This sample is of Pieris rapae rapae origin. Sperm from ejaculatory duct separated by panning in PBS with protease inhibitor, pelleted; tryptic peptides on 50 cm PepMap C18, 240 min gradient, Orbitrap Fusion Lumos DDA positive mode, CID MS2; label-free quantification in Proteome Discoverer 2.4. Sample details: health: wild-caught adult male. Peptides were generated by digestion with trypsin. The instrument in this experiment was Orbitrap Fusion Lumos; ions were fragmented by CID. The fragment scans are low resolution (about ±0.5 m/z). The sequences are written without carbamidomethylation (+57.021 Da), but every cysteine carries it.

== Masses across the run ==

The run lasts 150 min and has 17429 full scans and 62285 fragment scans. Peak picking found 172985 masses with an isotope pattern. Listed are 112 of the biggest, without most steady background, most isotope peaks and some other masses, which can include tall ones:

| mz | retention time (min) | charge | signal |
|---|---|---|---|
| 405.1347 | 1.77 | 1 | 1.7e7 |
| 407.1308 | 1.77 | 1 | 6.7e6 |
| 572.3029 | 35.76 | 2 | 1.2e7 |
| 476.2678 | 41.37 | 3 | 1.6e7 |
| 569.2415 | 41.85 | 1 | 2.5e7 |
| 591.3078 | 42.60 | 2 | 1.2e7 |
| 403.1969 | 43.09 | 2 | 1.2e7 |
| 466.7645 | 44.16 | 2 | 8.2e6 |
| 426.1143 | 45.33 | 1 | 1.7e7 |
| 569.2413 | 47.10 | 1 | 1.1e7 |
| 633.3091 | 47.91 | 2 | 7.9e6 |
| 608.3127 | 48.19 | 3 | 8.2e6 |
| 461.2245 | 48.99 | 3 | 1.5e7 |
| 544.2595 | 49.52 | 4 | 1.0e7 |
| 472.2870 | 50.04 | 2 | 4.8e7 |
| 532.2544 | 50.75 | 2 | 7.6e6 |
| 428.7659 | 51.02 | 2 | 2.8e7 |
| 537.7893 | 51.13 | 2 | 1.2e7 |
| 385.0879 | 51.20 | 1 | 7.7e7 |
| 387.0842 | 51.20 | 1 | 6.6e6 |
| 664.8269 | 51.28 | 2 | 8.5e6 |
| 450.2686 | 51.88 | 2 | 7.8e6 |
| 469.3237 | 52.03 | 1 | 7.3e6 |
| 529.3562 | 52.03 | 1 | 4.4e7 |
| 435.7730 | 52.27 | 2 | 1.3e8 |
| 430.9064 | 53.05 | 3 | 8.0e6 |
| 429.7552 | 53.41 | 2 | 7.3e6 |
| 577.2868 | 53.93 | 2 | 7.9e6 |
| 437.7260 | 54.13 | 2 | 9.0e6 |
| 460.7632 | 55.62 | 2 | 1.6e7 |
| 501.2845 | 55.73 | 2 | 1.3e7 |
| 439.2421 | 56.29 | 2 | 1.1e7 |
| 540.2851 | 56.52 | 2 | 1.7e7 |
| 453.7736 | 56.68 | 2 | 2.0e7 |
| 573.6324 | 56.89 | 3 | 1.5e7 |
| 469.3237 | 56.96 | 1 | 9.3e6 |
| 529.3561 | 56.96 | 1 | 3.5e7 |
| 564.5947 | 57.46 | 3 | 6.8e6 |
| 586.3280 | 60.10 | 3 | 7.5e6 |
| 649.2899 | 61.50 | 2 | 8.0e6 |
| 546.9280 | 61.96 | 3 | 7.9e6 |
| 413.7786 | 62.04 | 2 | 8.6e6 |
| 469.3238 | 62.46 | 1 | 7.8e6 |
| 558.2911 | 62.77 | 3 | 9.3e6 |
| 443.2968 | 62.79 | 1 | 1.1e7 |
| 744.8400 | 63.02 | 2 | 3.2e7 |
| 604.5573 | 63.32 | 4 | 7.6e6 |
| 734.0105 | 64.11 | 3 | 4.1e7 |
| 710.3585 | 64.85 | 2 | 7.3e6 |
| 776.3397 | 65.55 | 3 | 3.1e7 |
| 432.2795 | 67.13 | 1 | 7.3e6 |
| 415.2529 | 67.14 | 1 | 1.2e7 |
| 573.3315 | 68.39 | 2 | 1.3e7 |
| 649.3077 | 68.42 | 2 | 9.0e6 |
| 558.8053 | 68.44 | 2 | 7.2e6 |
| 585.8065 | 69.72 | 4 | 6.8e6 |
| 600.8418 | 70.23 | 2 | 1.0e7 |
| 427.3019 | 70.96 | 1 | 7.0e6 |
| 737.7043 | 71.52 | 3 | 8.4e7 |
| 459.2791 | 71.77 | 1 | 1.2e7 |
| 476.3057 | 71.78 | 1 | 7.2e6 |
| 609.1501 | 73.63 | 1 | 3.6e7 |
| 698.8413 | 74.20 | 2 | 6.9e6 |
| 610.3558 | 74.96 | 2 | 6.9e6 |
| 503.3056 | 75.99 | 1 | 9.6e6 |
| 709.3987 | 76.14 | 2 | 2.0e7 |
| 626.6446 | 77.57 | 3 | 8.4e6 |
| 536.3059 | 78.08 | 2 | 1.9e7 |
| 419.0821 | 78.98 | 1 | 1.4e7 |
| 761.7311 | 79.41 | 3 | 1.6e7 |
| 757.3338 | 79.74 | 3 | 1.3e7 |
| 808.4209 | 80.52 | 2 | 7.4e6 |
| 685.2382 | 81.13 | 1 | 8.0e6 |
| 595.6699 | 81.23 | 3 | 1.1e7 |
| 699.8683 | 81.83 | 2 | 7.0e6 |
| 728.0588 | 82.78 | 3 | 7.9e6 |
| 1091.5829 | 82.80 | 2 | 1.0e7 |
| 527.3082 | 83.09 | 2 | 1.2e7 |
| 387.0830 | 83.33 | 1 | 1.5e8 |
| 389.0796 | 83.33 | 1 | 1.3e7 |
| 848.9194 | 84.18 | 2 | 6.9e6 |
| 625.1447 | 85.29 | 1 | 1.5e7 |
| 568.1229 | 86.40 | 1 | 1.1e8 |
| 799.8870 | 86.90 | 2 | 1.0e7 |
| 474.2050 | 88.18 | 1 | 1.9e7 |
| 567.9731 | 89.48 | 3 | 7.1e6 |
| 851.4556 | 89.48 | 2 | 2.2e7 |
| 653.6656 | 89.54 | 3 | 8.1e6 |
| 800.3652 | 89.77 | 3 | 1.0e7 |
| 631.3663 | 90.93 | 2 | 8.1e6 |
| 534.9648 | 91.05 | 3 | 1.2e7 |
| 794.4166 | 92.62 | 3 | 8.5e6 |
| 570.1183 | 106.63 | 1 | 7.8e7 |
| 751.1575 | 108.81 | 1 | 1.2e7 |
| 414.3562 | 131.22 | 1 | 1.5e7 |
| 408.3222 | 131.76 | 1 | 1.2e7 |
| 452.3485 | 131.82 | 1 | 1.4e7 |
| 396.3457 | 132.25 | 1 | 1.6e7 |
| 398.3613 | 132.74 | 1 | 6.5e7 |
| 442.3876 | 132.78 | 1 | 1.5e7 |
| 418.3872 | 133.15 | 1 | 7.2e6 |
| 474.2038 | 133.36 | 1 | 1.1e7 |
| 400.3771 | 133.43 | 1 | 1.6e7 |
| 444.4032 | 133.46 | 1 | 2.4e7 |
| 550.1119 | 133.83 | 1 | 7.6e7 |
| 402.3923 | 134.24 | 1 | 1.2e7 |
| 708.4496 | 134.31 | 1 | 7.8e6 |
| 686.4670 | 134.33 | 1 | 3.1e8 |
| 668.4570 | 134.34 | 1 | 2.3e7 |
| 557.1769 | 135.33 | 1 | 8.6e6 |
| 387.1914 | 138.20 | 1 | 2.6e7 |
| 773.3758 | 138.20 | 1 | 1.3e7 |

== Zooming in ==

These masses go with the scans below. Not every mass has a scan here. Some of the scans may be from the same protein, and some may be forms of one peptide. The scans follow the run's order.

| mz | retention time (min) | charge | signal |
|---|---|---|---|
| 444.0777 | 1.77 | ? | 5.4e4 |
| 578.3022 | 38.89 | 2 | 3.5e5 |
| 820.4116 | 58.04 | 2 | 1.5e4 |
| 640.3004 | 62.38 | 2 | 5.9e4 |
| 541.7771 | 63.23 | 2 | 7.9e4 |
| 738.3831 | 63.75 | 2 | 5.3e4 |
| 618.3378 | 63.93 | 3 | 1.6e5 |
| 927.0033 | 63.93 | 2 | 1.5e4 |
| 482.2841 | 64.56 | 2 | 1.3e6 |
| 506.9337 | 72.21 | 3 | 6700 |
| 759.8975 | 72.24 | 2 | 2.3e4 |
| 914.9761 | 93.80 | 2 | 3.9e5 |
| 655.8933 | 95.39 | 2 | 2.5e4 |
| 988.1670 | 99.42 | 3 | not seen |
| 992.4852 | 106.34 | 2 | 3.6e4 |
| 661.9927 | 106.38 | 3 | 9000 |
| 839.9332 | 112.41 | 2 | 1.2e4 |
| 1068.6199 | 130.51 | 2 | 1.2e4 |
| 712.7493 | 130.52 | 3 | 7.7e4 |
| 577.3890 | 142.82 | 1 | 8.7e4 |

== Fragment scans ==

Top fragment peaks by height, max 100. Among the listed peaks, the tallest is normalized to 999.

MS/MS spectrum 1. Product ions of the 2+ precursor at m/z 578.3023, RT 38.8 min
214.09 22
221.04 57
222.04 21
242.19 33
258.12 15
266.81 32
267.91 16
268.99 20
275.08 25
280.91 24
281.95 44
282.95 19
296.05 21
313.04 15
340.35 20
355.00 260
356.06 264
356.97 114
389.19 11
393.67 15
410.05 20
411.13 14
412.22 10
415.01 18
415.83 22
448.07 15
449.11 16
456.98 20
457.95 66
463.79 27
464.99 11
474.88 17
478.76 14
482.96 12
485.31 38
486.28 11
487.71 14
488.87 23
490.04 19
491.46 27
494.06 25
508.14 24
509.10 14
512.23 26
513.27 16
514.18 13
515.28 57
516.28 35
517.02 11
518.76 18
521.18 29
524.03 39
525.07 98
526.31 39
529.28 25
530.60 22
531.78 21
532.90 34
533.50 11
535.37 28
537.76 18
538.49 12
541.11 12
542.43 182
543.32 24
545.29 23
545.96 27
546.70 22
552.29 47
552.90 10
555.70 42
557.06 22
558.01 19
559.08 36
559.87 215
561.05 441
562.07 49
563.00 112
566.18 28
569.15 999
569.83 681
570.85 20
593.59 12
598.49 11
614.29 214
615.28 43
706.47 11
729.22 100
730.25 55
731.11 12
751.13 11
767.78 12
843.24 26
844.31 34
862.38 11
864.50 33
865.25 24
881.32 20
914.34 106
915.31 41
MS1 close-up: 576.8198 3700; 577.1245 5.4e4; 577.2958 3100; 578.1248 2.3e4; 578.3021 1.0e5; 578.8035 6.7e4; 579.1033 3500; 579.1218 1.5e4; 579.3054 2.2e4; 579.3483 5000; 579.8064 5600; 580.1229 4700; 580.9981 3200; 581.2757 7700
Interpreted peaks: y2 +QK at 275.08 | y5 +PEI at 614.29 | y6 +D at 729.22 | y8 +AN at 914.34 | b2 +QI at 242.19 | b5 +AND at 542.43 | b8 +PEI at 881.32 | y6-H2O(2+) at 356.06 | b3-NH3 at 296.05 | b4-NH3 at 410.05 | b5-NH3 at 525.07 | a2 at 214.09 | p-H2O(2+) at 569.15 | b5 13C at 543.32 | y5 13C at 615.28 | y6 13C at 730.25 | y8 13C at 915.31
Plausible peptides: {"QIANDPEIQK": "almost certain"}

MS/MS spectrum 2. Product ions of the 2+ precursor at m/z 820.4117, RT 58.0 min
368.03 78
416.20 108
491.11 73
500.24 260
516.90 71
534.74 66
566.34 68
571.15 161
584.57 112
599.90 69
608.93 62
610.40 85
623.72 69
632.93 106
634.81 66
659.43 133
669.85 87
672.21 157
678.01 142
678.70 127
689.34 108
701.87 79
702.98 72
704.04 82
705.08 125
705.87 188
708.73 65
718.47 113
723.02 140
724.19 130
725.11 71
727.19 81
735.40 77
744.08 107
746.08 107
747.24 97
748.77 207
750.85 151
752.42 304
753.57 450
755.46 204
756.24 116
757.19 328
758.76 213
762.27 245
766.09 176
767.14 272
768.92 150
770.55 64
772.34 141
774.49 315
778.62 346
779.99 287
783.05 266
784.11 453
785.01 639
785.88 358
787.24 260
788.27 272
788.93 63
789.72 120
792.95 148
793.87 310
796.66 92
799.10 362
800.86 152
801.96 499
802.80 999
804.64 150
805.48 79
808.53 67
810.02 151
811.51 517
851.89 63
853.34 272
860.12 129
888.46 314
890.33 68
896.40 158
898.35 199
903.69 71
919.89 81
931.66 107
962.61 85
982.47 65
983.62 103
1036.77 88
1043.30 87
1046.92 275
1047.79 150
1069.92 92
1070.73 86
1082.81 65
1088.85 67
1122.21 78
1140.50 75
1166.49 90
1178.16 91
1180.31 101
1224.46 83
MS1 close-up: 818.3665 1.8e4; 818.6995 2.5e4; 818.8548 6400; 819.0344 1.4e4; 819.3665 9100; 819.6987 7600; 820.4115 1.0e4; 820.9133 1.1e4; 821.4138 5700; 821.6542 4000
Interpreted peaks: y4 at 416.20 | y8 at 752.42 | y9 +T at 853.34 | y10 +E at 982.47 | y12 +AS at 1140.50 | b5 at 500.24 | b6 +A at 571.15 | b8 +SE at 787.24 | b9 +T at 888.46 | b13 at 1224.46 | y6-H2O at 566.34 | y8-NH3 at 735.40 | p-H2O(2+) at 811.51
Plausible peptides: {"[Acetyl]-ADTAVASETPAPATPAK": "highly likely"}

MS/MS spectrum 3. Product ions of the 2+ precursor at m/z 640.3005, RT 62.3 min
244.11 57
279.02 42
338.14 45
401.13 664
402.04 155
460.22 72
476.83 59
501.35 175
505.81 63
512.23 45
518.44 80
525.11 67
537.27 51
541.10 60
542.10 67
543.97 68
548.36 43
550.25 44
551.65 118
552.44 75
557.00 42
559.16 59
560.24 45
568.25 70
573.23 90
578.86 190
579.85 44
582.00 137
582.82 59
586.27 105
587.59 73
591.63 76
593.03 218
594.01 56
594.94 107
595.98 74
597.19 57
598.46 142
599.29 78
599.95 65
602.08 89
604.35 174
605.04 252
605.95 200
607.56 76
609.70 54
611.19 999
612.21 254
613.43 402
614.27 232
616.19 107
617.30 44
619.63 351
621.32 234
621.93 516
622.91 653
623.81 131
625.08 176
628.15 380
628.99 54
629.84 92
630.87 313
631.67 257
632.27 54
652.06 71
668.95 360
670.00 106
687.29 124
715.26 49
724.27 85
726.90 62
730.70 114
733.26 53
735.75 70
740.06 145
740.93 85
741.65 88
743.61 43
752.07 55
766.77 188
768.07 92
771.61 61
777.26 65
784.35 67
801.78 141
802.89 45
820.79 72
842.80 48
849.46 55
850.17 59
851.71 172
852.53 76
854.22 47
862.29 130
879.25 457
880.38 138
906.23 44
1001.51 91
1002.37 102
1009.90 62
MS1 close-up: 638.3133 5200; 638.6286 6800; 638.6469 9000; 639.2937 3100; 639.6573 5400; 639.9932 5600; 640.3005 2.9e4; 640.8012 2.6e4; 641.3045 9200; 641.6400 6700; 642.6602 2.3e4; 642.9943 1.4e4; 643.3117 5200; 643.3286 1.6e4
Interpreted peaks: y3 +PER at 401.13 | y5 +PI at 611.19 | y7 +NE at 854.22 | y8 +F at 1001.51 | y8(2+) at 501.35 | b2 +YD at 279.02 | b5 +FNE at 668.95 | b7 +PI at 879.25 | b5-NH3 at 652.06 | b7-NH3 at 862.29 | p-H2O(2+) at 630.87 | y3 13C at 402.04 | y5 13C at 612.21 | b5 13C at 670.00 | b7 13C at 880.38
Plausible peptides: {"YDFNEPIPER": "almost certain"}

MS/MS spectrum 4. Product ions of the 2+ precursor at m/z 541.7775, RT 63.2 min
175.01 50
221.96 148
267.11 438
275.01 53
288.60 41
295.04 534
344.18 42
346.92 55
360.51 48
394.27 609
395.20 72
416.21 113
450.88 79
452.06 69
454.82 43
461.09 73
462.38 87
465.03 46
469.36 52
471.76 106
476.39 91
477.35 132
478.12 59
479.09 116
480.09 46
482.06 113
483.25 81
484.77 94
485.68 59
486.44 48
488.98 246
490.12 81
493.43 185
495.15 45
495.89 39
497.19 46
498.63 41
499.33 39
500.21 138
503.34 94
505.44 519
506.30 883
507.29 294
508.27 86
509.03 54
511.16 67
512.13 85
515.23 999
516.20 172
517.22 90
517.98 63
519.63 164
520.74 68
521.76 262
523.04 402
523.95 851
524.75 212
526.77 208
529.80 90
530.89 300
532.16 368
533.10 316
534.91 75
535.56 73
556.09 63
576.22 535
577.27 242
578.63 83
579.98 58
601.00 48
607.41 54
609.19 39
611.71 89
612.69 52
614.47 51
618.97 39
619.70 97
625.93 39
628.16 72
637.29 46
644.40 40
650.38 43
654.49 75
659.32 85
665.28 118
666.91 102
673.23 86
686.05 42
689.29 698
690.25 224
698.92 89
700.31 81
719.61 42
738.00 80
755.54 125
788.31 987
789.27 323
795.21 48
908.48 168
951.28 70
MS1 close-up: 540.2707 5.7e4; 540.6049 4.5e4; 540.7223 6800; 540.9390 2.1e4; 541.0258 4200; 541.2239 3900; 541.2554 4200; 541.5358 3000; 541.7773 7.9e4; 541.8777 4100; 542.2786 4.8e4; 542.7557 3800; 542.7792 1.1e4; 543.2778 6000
Interpreted peaks: y1 +R at 175.01 | y4 +GAI at 416.21 | y5 +C at 576.22 | y6 +I at 689.29 | y7 +V at 788.31 | y8(2+) +Y at 476.39 | b2 +MY at 295.04 | b3 +V at 394.27 | b7 at 795.21 | b8 +I at 908.48 | a2 at 267.11 | b3 13C at 395.20 | y5 13C at 577.27 | y6 13C at 690.25 | y7 13C at 789.27
Plausible peptides: {"MYVICGAIR": "almost certain"}

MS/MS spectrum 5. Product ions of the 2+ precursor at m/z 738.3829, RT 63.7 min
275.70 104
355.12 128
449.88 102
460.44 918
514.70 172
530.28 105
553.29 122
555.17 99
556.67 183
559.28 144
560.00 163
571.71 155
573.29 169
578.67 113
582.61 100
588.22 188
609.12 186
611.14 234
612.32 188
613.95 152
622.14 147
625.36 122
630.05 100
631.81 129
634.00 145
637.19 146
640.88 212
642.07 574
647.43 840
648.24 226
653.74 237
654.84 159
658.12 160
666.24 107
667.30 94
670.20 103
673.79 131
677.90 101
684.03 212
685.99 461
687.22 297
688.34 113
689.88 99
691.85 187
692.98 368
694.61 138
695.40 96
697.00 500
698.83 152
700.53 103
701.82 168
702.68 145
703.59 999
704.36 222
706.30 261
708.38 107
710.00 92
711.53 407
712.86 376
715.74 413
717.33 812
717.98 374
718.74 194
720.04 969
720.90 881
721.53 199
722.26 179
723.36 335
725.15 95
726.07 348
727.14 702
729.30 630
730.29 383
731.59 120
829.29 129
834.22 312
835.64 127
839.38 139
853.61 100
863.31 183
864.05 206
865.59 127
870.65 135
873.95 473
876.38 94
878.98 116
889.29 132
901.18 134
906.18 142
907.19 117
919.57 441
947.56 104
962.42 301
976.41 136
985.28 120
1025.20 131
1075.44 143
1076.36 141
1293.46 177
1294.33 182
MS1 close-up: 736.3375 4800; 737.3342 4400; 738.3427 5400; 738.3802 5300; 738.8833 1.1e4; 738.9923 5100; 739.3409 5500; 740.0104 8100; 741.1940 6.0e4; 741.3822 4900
Interpreted peaks: y5 at 588.22 | y7 +FV at 834.22 | y8 +Q at 962.42 | y9 +L at 1075.44 | b6 at 642.07 | b9-NH3 at 985.28 | p-H2O(2+) at 729.30
Plausible peptides: {"LSEALQFVNNQGR": "about even"}

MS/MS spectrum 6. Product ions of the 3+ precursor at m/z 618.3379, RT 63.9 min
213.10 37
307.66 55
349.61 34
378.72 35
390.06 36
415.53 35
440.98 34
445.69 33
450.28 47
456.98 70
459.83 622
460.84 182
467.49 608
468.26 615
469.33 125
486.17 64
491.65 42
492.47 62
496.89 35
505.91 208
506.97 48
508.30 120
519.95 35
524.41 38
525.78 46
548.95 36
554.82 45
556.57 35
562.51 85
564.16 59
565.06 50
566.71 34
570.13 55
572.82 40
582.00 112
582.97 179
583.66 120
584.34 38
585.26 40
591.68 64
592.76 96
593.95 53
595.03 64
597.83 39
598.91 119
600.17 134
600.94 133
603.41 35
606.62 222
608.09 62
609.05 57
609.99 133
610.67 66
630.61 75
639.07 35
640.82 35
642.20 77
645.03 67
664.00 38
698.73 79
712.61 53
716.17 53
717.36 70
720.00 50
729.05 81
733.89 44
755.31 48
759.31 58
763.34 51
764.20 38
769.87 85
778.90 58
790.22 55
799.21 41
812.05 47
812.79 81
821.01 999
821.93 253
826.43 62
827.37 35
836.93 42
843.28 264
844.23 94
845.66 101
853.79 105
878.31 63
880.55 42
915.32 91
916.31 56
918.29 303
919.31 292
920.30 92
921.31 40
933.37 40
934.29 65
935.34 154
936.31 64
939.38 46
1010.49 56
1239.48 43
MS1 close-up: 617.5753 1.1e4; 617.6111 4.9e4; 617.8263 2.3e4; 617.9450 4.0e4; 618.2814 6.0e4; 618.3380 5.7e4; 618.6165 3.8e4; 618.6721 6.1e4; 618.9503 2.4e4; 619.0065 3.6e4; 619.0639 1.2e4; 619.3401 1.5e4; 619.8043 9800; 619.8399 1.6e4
Interpreted peaks: y7 at 843.28 | y14(2+) at 821.01 | b2 +VI at 213.10 | b15(2+) at 853.79 | y7 13C at 844.23
Plausible peptides: {"VIDELKQIANDPEIQK": "almost certain"}

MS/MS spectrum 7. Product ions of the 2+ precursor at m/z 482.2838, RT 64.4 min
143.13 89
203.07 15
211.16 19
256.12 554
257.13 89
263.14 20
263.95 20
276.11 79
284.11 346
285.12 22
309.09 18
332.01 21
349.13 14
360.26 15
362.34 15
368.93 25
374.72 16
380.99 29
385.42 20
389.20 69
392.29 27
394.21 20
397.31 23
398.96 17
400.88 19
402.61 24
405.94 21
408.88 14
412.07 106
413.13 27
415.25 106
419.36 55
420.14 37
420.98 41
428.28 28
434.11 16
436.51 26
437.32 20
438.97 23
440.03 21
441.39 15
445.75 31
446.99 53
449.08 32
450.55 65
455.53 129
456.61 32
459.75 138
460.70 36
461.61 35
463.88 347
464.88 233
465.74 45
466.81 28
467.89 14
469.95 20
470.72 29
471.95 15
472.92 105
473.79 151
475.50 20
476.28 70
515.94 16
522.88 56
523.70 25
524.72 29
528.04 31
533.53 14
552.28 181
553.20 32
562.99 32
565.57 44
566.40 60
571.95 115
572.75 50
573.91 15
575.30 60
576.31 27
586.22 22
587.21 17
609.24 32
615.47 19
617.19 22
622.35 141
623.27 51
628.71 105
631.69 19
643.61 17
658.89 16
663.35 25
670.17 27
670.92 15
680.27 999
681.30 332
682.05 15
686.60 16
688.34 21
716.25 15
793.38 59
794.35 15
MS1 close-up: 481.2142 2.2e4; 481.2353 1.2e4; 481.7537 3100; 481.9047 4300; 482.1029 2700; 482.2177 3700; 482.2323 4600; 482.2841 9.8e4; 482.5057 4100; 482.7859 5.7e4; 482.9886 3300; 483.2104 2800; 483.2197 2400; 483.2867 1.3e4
Interpreted peaks: a4 at 476.28
Plausible peptides: {"KFLDALTR": "about even"}

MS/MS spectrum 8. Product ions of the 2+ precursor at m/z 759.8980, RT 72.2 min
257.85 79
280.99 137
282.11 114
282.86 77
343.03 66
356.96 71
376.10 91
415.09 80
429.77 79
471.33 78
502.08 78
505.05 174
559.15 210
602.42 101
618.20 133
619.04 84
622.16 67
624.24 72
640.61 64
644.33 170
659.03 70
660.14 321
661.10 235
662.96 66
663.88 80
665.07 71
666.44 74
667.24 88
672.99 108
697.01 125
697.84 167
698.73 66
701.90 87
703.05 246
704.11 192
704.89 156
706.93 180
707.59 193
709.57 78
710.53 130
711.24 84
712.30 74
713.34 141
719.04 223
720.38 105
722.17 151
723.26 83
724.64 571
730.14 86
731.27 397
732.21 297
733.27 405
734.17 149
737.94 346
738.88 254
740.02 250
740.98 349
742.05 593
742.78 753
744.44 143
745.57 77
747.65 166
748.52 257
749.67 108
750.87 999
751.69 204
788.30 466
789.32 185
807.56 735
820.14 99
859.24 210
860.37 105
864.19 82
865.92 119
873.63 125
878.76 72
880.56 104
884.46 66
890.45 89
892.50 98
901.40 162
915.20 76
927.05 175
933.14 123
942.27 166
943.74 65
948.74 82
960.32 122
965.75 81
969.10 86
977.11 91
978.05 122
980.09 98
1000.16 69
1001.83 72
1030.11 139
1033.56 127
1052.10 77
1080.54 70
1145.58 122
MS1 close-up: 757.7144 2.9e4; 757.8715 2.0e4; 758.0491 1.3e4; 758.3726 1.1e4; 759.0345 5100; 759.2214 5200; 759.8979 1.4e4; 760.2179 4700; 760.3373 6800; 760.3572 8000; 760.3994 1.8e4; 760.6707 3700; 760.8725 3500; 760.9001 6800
Interpreted peaks: y4 at 502.08 | y5 +G at 559.15 | y6 +T at 660.14 | y8 +GA at 788.30 | y9 +L at 901.40 | y11 +DE at 1145.58 | b5 at 618.20 | b9 at 960.32 | b6-H2O or y7-H2O at 713.34 | y7 or b6 at 731.27 | p-H2O(2+) at 750.87 | y8 13C at 789.32
Plausible peptides: {"IFIDELGATGNNVR": "almost certain"}

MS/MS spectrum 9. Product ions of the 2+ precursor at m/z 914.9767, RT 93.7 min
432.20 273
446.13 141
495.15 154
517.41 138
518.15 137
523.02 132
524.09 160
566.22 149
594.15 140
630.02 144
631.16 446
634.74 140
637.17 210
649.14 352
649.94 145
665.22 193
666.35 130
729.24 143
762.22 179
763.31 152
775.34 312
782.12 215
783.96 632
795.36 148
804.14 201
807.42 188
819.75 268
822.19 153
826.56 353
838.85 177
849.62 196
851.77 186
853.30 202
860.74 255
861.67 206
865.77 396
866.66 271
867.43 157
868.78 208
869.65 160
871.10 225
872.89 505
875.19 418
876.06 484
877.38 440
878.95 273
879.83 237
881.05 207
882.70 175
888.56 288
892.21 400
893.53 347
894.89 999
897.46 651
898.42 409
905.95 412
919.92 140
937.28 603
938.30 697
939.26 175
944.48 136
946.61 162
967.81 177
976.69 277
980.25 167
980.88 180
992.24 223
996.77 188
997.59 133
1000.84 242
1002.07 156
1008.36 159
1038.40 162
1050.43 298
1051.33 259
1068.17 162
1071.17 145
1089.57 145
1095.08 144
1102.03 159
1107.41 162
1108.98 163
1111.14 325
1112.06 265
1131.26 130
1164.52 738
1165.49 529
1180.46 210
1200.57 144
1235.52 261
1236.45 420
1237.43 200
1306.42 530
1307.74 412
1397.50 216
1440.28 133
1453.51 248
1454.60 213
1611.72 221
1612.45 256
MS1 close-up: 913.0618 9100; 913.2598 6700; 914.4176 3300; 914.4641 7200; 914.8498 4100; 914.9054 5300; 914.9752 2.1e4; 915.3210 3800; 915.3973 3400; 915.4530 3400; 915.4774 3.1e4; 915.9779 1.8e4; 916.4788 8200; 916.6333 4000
Interpreted peaks: y4 at 432.20 | y7 +DFQ at 822.19 | y8 +D at 937.28 | y9 +I at 1050.43 | y10 +N at 1164.52 | y11 +A at 1235.52 | y12 +A at 1306.42 | y13 +F at 1453.51 | y14(2+) +L at 783.96 | b4 at 523.02 | b5 +A at 594.15 | b6 +A at 665.22 | b8 +NI at 892.21 | b12 at 1397.50 | b14 +TI at 1611.72 | b7-NH3 at 762.22 | a4 at 495.15 | a5 at 566.22 | a6 at 637.17 | p-H2O(2+) at 905.95 | y10 13C at 1165.49 | y13 13C at 1454.60
Plausible peptides: {"YVLFAANIDDFQTIAK": "almost certain"}

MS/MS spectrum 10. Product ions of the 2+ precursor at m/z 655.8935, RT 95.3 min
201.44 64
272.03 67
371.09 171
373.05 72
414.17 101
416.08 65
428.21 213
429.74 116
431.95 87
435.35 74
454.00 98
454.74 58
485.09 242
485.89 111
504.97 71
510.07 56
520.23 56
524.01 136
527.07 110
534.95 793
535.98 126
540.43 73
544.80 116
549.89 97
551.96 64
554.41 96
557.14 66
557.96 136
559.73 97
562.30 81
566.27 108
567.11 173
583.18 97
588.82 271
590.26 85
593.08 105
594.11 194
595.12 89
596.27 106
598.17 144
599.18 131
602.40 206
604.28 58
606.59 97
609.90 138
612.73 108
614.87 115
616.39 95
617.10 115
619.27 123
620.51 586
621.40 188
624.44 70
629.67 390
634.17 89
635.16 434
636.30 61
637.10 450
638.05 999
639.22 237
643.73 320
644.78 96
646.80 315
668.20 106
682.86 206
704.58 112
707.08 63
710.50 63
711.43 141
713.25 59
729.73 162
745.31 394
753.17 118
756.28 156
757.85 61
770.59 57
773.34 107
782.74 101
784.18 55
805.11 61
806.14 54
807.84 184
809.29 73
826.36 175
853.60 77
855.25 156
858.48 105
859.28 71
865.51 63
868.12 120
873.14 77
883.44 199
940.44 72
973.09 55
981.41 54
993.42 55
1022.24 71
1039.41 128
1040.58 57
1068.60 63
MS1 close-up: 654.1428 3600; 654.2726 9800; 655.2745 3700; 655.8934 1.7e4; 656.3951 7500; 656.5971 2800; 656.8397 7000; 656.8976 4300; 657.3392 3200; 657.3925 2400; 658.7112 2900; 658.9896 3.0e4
Interpreted peaks: y2 +PR at 272.03 | y3 +V at 371.09 | y4 +G at 428.21 | y5 +G at 485.09 | y6 +I at 598.17 | y7 +F at 745.31 | y8 +I at 858.48 | y8(2+) at 429.74 | y10 +PL at 1068.60 | y10(2+) at 534.95 | b5 at 566.27 | b6 +F at 713.25 | b7 +I at 826.36 | b8 +G at 883.44 | b9 +G at 940.44 | b10 +V at 1039.41 | b8-H2O at 865.51 | p-H2O(2+) at 646.80 | b10 13C at 1040.58
Plausible peptides: {"ELPLIFIGGVPR": "almost certain"}

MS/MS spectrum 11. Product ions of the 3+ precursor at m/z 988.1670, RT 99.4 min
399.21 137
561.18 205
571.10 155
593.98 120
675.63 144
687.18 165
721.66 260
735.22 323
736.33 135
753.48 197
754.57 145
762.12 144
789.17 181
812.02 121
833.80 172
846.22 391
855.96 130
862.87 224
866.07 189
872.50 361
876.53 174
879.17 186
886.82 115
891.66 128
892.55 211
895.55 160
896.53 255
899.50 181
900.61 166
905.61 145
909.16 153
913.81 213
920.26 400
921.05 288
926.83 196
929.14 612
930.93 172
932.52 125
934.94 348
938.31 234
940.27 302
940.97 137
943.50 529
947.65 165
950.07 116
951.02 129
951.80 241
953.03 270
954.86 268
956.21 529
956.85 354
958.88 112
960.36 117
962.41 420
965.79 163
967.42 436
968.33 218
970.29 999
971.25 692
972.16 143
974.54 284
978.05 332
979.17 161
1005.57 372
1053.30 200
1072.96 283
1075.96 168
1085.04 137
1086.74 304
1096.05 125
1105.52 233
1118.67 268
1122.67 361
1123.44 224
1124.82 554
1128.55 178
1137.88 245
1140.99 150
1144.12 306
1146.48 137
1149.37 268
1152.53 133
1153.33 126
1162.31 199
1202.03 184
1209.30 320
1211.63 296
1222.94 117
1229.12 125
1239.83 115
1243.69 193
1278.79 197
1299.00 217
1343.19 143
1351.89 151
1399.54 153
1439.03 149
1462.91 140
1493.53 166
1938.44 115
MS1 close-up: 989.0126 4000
Interpreted peaks: y5 at 561.18 | y14(2+) at 687.18 | y15(2+) +P at 735.22 | y17(2+) +VR at 862.87 | y18(2+) +D at 920.26 | y19(2+) +A at 956.21 | y20(2+) +V at 1005.57 | y21(2+) +Y at 1086.74 | y23(2+) +DE at 1209.30 | y26(2+) +DGL at 1351.89 | b13 at 1493.53 | b18(2+) at 978.05 | b22(2+) at 1128.55 | b23(2+) +F at 1202.03 | b10-H2O at 1105.52
Plausible peptides: {"FIDGLDEYVADVRPPGPLAASAFLSGER": "almost certain"}

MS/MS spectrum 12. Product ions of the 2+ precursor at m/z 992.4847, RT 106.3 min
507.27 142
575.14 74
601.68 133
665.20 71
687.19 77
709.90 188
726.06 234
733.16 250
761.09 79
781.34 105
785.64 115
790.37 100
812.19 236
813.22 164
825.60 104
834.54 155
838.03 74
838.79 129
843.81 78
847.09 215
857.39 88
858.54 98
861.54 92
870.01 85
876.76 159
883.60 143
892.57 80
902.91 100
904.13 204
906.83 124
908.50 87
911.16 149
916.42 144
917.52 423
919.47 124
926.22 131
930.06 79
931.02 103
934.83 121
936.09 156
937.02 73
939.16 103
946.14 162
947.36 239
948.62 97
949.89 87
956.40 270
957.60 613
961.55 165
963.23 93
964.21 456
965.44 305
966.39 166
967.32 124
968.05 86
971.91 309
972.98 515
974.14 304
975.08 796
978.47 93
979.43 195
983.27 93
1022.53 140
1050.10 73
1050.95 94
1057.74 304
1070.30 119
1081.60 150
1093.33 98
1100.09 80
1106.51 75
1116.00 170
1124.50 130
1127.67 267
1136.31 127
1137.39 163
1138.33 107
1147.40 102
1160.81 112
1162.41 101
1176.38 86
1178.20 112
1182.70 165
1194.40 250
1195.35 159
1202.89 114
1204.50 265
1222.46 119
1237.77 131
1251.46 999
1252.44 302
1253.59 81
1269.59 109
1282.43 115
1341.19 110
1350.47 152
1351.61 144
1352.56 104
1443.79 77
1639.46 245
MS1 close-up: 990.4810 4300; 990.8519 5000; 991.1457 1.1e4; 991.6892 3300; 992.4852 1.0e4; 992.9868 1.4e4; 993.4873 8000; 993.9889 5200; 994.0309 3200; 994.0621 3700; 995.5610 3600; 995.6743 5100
Interpreted peaks: y5 at 665.20 | y6 +F at 812.19 | y9 +PEV at 1137.39 | y10 +G at 1194.40 | y11 +G at 1251.46 | y12 +V at 1350.47 | b6 at 733.16 | b7 +G at 790.37 | y10-H2O at 1176.38 | b9-H2O at 926.22 | y7 or y16(2+) at 911.16 | p-H2O(2+) at 983.27 | y9 13C at 1138.33 | y10 13C at 1195.35 | y11 13C at 1252.44 | y12 13C at 1351.61
Plausible peptides: {"YLEDLVGGPEVFDDFLR": "highly likely"}

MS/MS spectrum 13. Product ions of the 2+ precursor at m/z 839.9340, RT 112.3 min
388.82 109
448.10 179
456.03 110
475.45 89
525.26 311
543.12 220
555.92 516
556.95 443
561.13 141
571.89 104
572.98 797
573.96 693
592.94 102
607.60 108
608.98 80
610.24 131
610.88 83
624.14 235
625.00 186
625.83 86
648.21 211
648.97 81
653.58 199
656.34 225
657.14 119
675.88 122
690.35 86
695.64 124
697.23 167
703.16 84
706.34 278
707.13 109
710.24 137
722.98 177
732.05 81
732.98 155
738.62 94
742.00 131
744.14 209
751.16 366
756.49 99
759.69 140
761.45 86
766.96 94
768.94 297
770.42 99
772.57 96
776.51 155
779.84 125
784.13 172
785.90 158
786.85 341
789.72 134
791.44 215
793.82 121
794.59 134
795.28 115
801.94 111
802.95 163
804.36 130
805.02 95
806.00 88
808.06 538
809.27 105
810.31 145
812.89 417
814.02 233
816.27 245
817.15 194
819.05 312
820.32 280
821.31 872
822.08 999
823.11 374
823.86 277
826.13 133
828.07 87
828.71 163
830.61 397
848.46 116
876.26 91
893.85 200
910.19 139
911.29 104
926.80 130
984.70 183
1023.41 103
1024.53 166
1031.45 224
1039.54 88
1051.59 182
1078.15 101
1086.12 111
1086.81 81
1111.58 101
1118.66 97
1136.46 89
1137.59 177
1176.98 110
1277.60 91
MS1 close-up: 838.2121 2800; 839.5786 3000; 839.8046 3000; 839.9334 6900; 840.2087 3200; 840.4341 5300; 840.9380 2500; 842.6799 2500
Interpreted peaks: y4 at 448.10 | y5 +L at 561.13 | y6 +S at 648.21 | y7 +F at 795.28 | y8 +D at 910.19 | y9 +I at 1023.41 | y10 +L at 1136.46 | b5 at 543.12 | b6 +L at 656.34 | b9 +IDF at 1031.45 | b5-H2O at 525.26 | p-H2O(2+) at 830.61 | b6 13C at 657.14 | y8 13C at 911.29
Plausible peptides: {"[Acetyl]-SVQSVLIDFSLDSAR": "highly likely"}

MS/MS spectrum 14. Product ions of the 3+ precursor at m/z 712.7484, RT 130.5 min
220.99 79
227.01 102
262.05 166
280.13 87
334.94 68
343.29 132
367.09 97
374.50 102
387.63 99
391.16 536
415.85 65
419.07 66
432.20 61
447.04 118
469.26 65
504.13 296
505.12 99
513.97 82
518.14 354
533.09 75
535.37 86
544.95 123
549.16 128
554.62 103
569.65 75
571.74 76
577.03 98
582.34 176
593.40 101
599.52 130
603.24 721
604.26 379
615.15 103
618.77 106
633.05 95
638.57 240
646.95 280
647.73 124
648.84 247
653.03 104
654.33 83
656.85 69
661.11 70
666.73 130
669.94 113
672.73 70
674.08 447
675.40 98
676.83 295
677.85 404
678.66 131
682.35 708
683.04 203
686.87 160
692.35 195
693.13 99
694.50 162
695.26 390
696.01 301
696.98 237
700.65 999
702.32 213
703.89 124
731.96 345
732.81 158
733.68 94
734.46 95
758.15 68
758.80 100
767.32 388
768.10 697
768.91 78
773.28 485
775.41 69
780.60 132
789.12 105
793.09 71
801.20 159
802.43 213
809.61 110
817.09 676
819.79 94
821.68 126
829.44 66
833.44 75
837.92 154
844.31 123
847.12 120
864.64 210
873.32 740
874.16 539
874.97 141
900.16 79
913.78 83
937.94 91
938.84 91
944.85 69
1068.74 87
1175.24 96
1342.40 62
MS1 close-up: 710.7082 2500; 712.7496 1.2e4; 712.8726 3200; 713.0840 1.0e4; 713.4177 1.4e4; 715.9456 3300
Interpreted peaks: y2 +SR at 262.05 | y3 +E at 391.16 | y4 +L at 504.13 | y5 +V at 603.24 | y6 +A at 674.08 | y7 +V at 773.28 | y8 +A at 844.31 | y11(2+) +LAI at 571.74 | b10(2+) at 554.62 | b12(2+) +AI at 646.95 | b13(2+) +A at 682.35 | b14(2+) +V at 731.96 | b15(2+) +A at 767.32 | b16(2+) +V at 817.09 | b17(2+) +L at 873.32 | b18(2+) +E at 937.94 | b5-NH3 at 518.14 | b17-H2O(2+) at 864.64 | y4 13C at 505.12 | y5 13C at 604.26
Plausible peptides: {"QPVPIPSYLLAIAVAVLESR": "highly likely"}

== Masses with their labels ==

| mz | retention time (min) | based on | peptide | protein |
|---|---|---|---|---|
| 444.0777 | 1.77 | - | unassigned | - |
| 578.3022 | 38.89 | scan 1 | QIANDPEIQK | Uncharacterized protein (A0A9P0TJ53) |
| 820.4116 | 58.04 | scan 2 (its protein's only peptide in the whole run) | [Acetyl]-ADTAVASETPAPATPAK | H15 domain-containing protein (A0A9P0TP66) (rests on one peptide) |
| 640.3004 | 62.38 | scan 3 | YDFNEPIPER | Uncharacterized protein (A0A9P0TJ53) |
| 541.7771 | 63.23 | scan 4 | MYVICGAIR | 40S ribosomal protein S21 (A0A821KNR2) |
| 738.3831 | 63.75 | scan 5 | LSEALQFVNNQGR (uncertain) | Peptidase M1 leukotriene A4 hydrolase/aminopeptidase C-terminal domain-containing protein (A0A821VVL4), if the peptide is right |
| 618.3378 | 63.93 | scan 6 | VIDELKQIANDPEIQK | Uncharacterized protein (A0A9P0TJ53) |
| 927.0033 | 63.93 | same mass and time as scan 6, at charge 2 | VIDELKQIANDPEIQK | Uncharacterized protein (A0A9P0TJ53) |
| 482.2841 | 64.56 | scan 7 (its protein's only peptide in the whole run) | KFLDALTR (uncertain) | DNA helicase MCM8 (A0A9P0XDV1), if the peptide is right (rests on one peptide) |
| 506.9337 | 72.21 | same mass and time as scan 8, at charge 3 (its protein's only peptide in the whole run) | IFIDELGATGNNVR | phosphoglucomutase (alpha-D-glucose-1,6-bisphosphate-dependent) (A0A821WQ82) (rests on one peptide) |
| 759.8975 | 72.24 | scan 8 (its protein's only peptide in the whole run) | IFIDELGATGNNVR | phosphoglucomutase (alpha-D-glucose-1,6-bisphosphate-dependent) (A0A821WQ82) (rests on one peptide) |
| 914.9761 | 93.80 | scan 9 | YVLFAANIDDFQTIAK | Uncharacterized protein (A0A9P0TJ53) |
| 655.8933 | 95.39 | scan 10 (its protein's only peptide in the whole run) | ELPLIFIGGVPR | Protein-tyrosine sulfotransferase (A0A9P0SJX5) (rests on one peptide) |
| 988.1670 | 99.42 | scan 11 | FIDGLDEYVADVRPPGPLAASAFLSGER | Glycogen debranching enzyme (A0A9P0T9H7) |
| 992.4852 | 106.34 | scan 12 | YLEDLVGGPEVFDDFLR | Peptidase M1 leukotriene A4 hydrolase/aminopeptidase C-terminal domain-containing protein (A0A821VVL4) |
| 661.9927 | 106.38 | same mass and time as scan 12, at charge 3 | YLEDLVGGPEVFDDFLR | Peptidase M1 leukotriene A4 hydrolase/aminopeptidase C-terminal domain-containing protein (A0A821VVL4) |
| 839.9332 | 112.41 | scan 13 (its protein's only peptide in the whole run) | [Acetyl]-SVQSVLIDFSLDSAR | PABS domain-containing protein (A0A9P0X5J9) (rests on one peptide) |
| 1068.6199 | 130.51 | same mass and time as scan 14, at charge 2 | QPVPIPSYLLAIAVAVLESR | Peptidase M1 leukotriene A4 hydrolase/aminopeptidase C-terminal domain-containing protein (A0A821VVL4) |
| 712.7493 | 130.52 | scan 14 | QPVPIPSYLLAIAVAVLESR | Peptidase M1 leukotriene A4 hydrolase/aminopeptidase C-terminal domain-containing protein (A0A821VVL4) |
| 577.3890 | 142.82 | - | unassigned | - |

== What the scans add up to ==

- Scans 1, 3, 6 and 9: 4 peptides of Uncharacterized protein (PIBRA_LOCUS9489, A0A9P0TJ53, Pieris brassicae). These scans cover residues 175-190, 197-212 and 456-465 of its 489 residues.
- Scans 12 and 14: 2 peptides of Peptidase M1 leukotriene A4 hydrolase/aminopeptidase C-terminal domain-containing protein (PMACD_LOCUS12407, A0A821VVL4, Pieris macdunnoughi). These scans cover residues 186-205 and 391-407 of its 605 residues. Scan 5 may belong here too.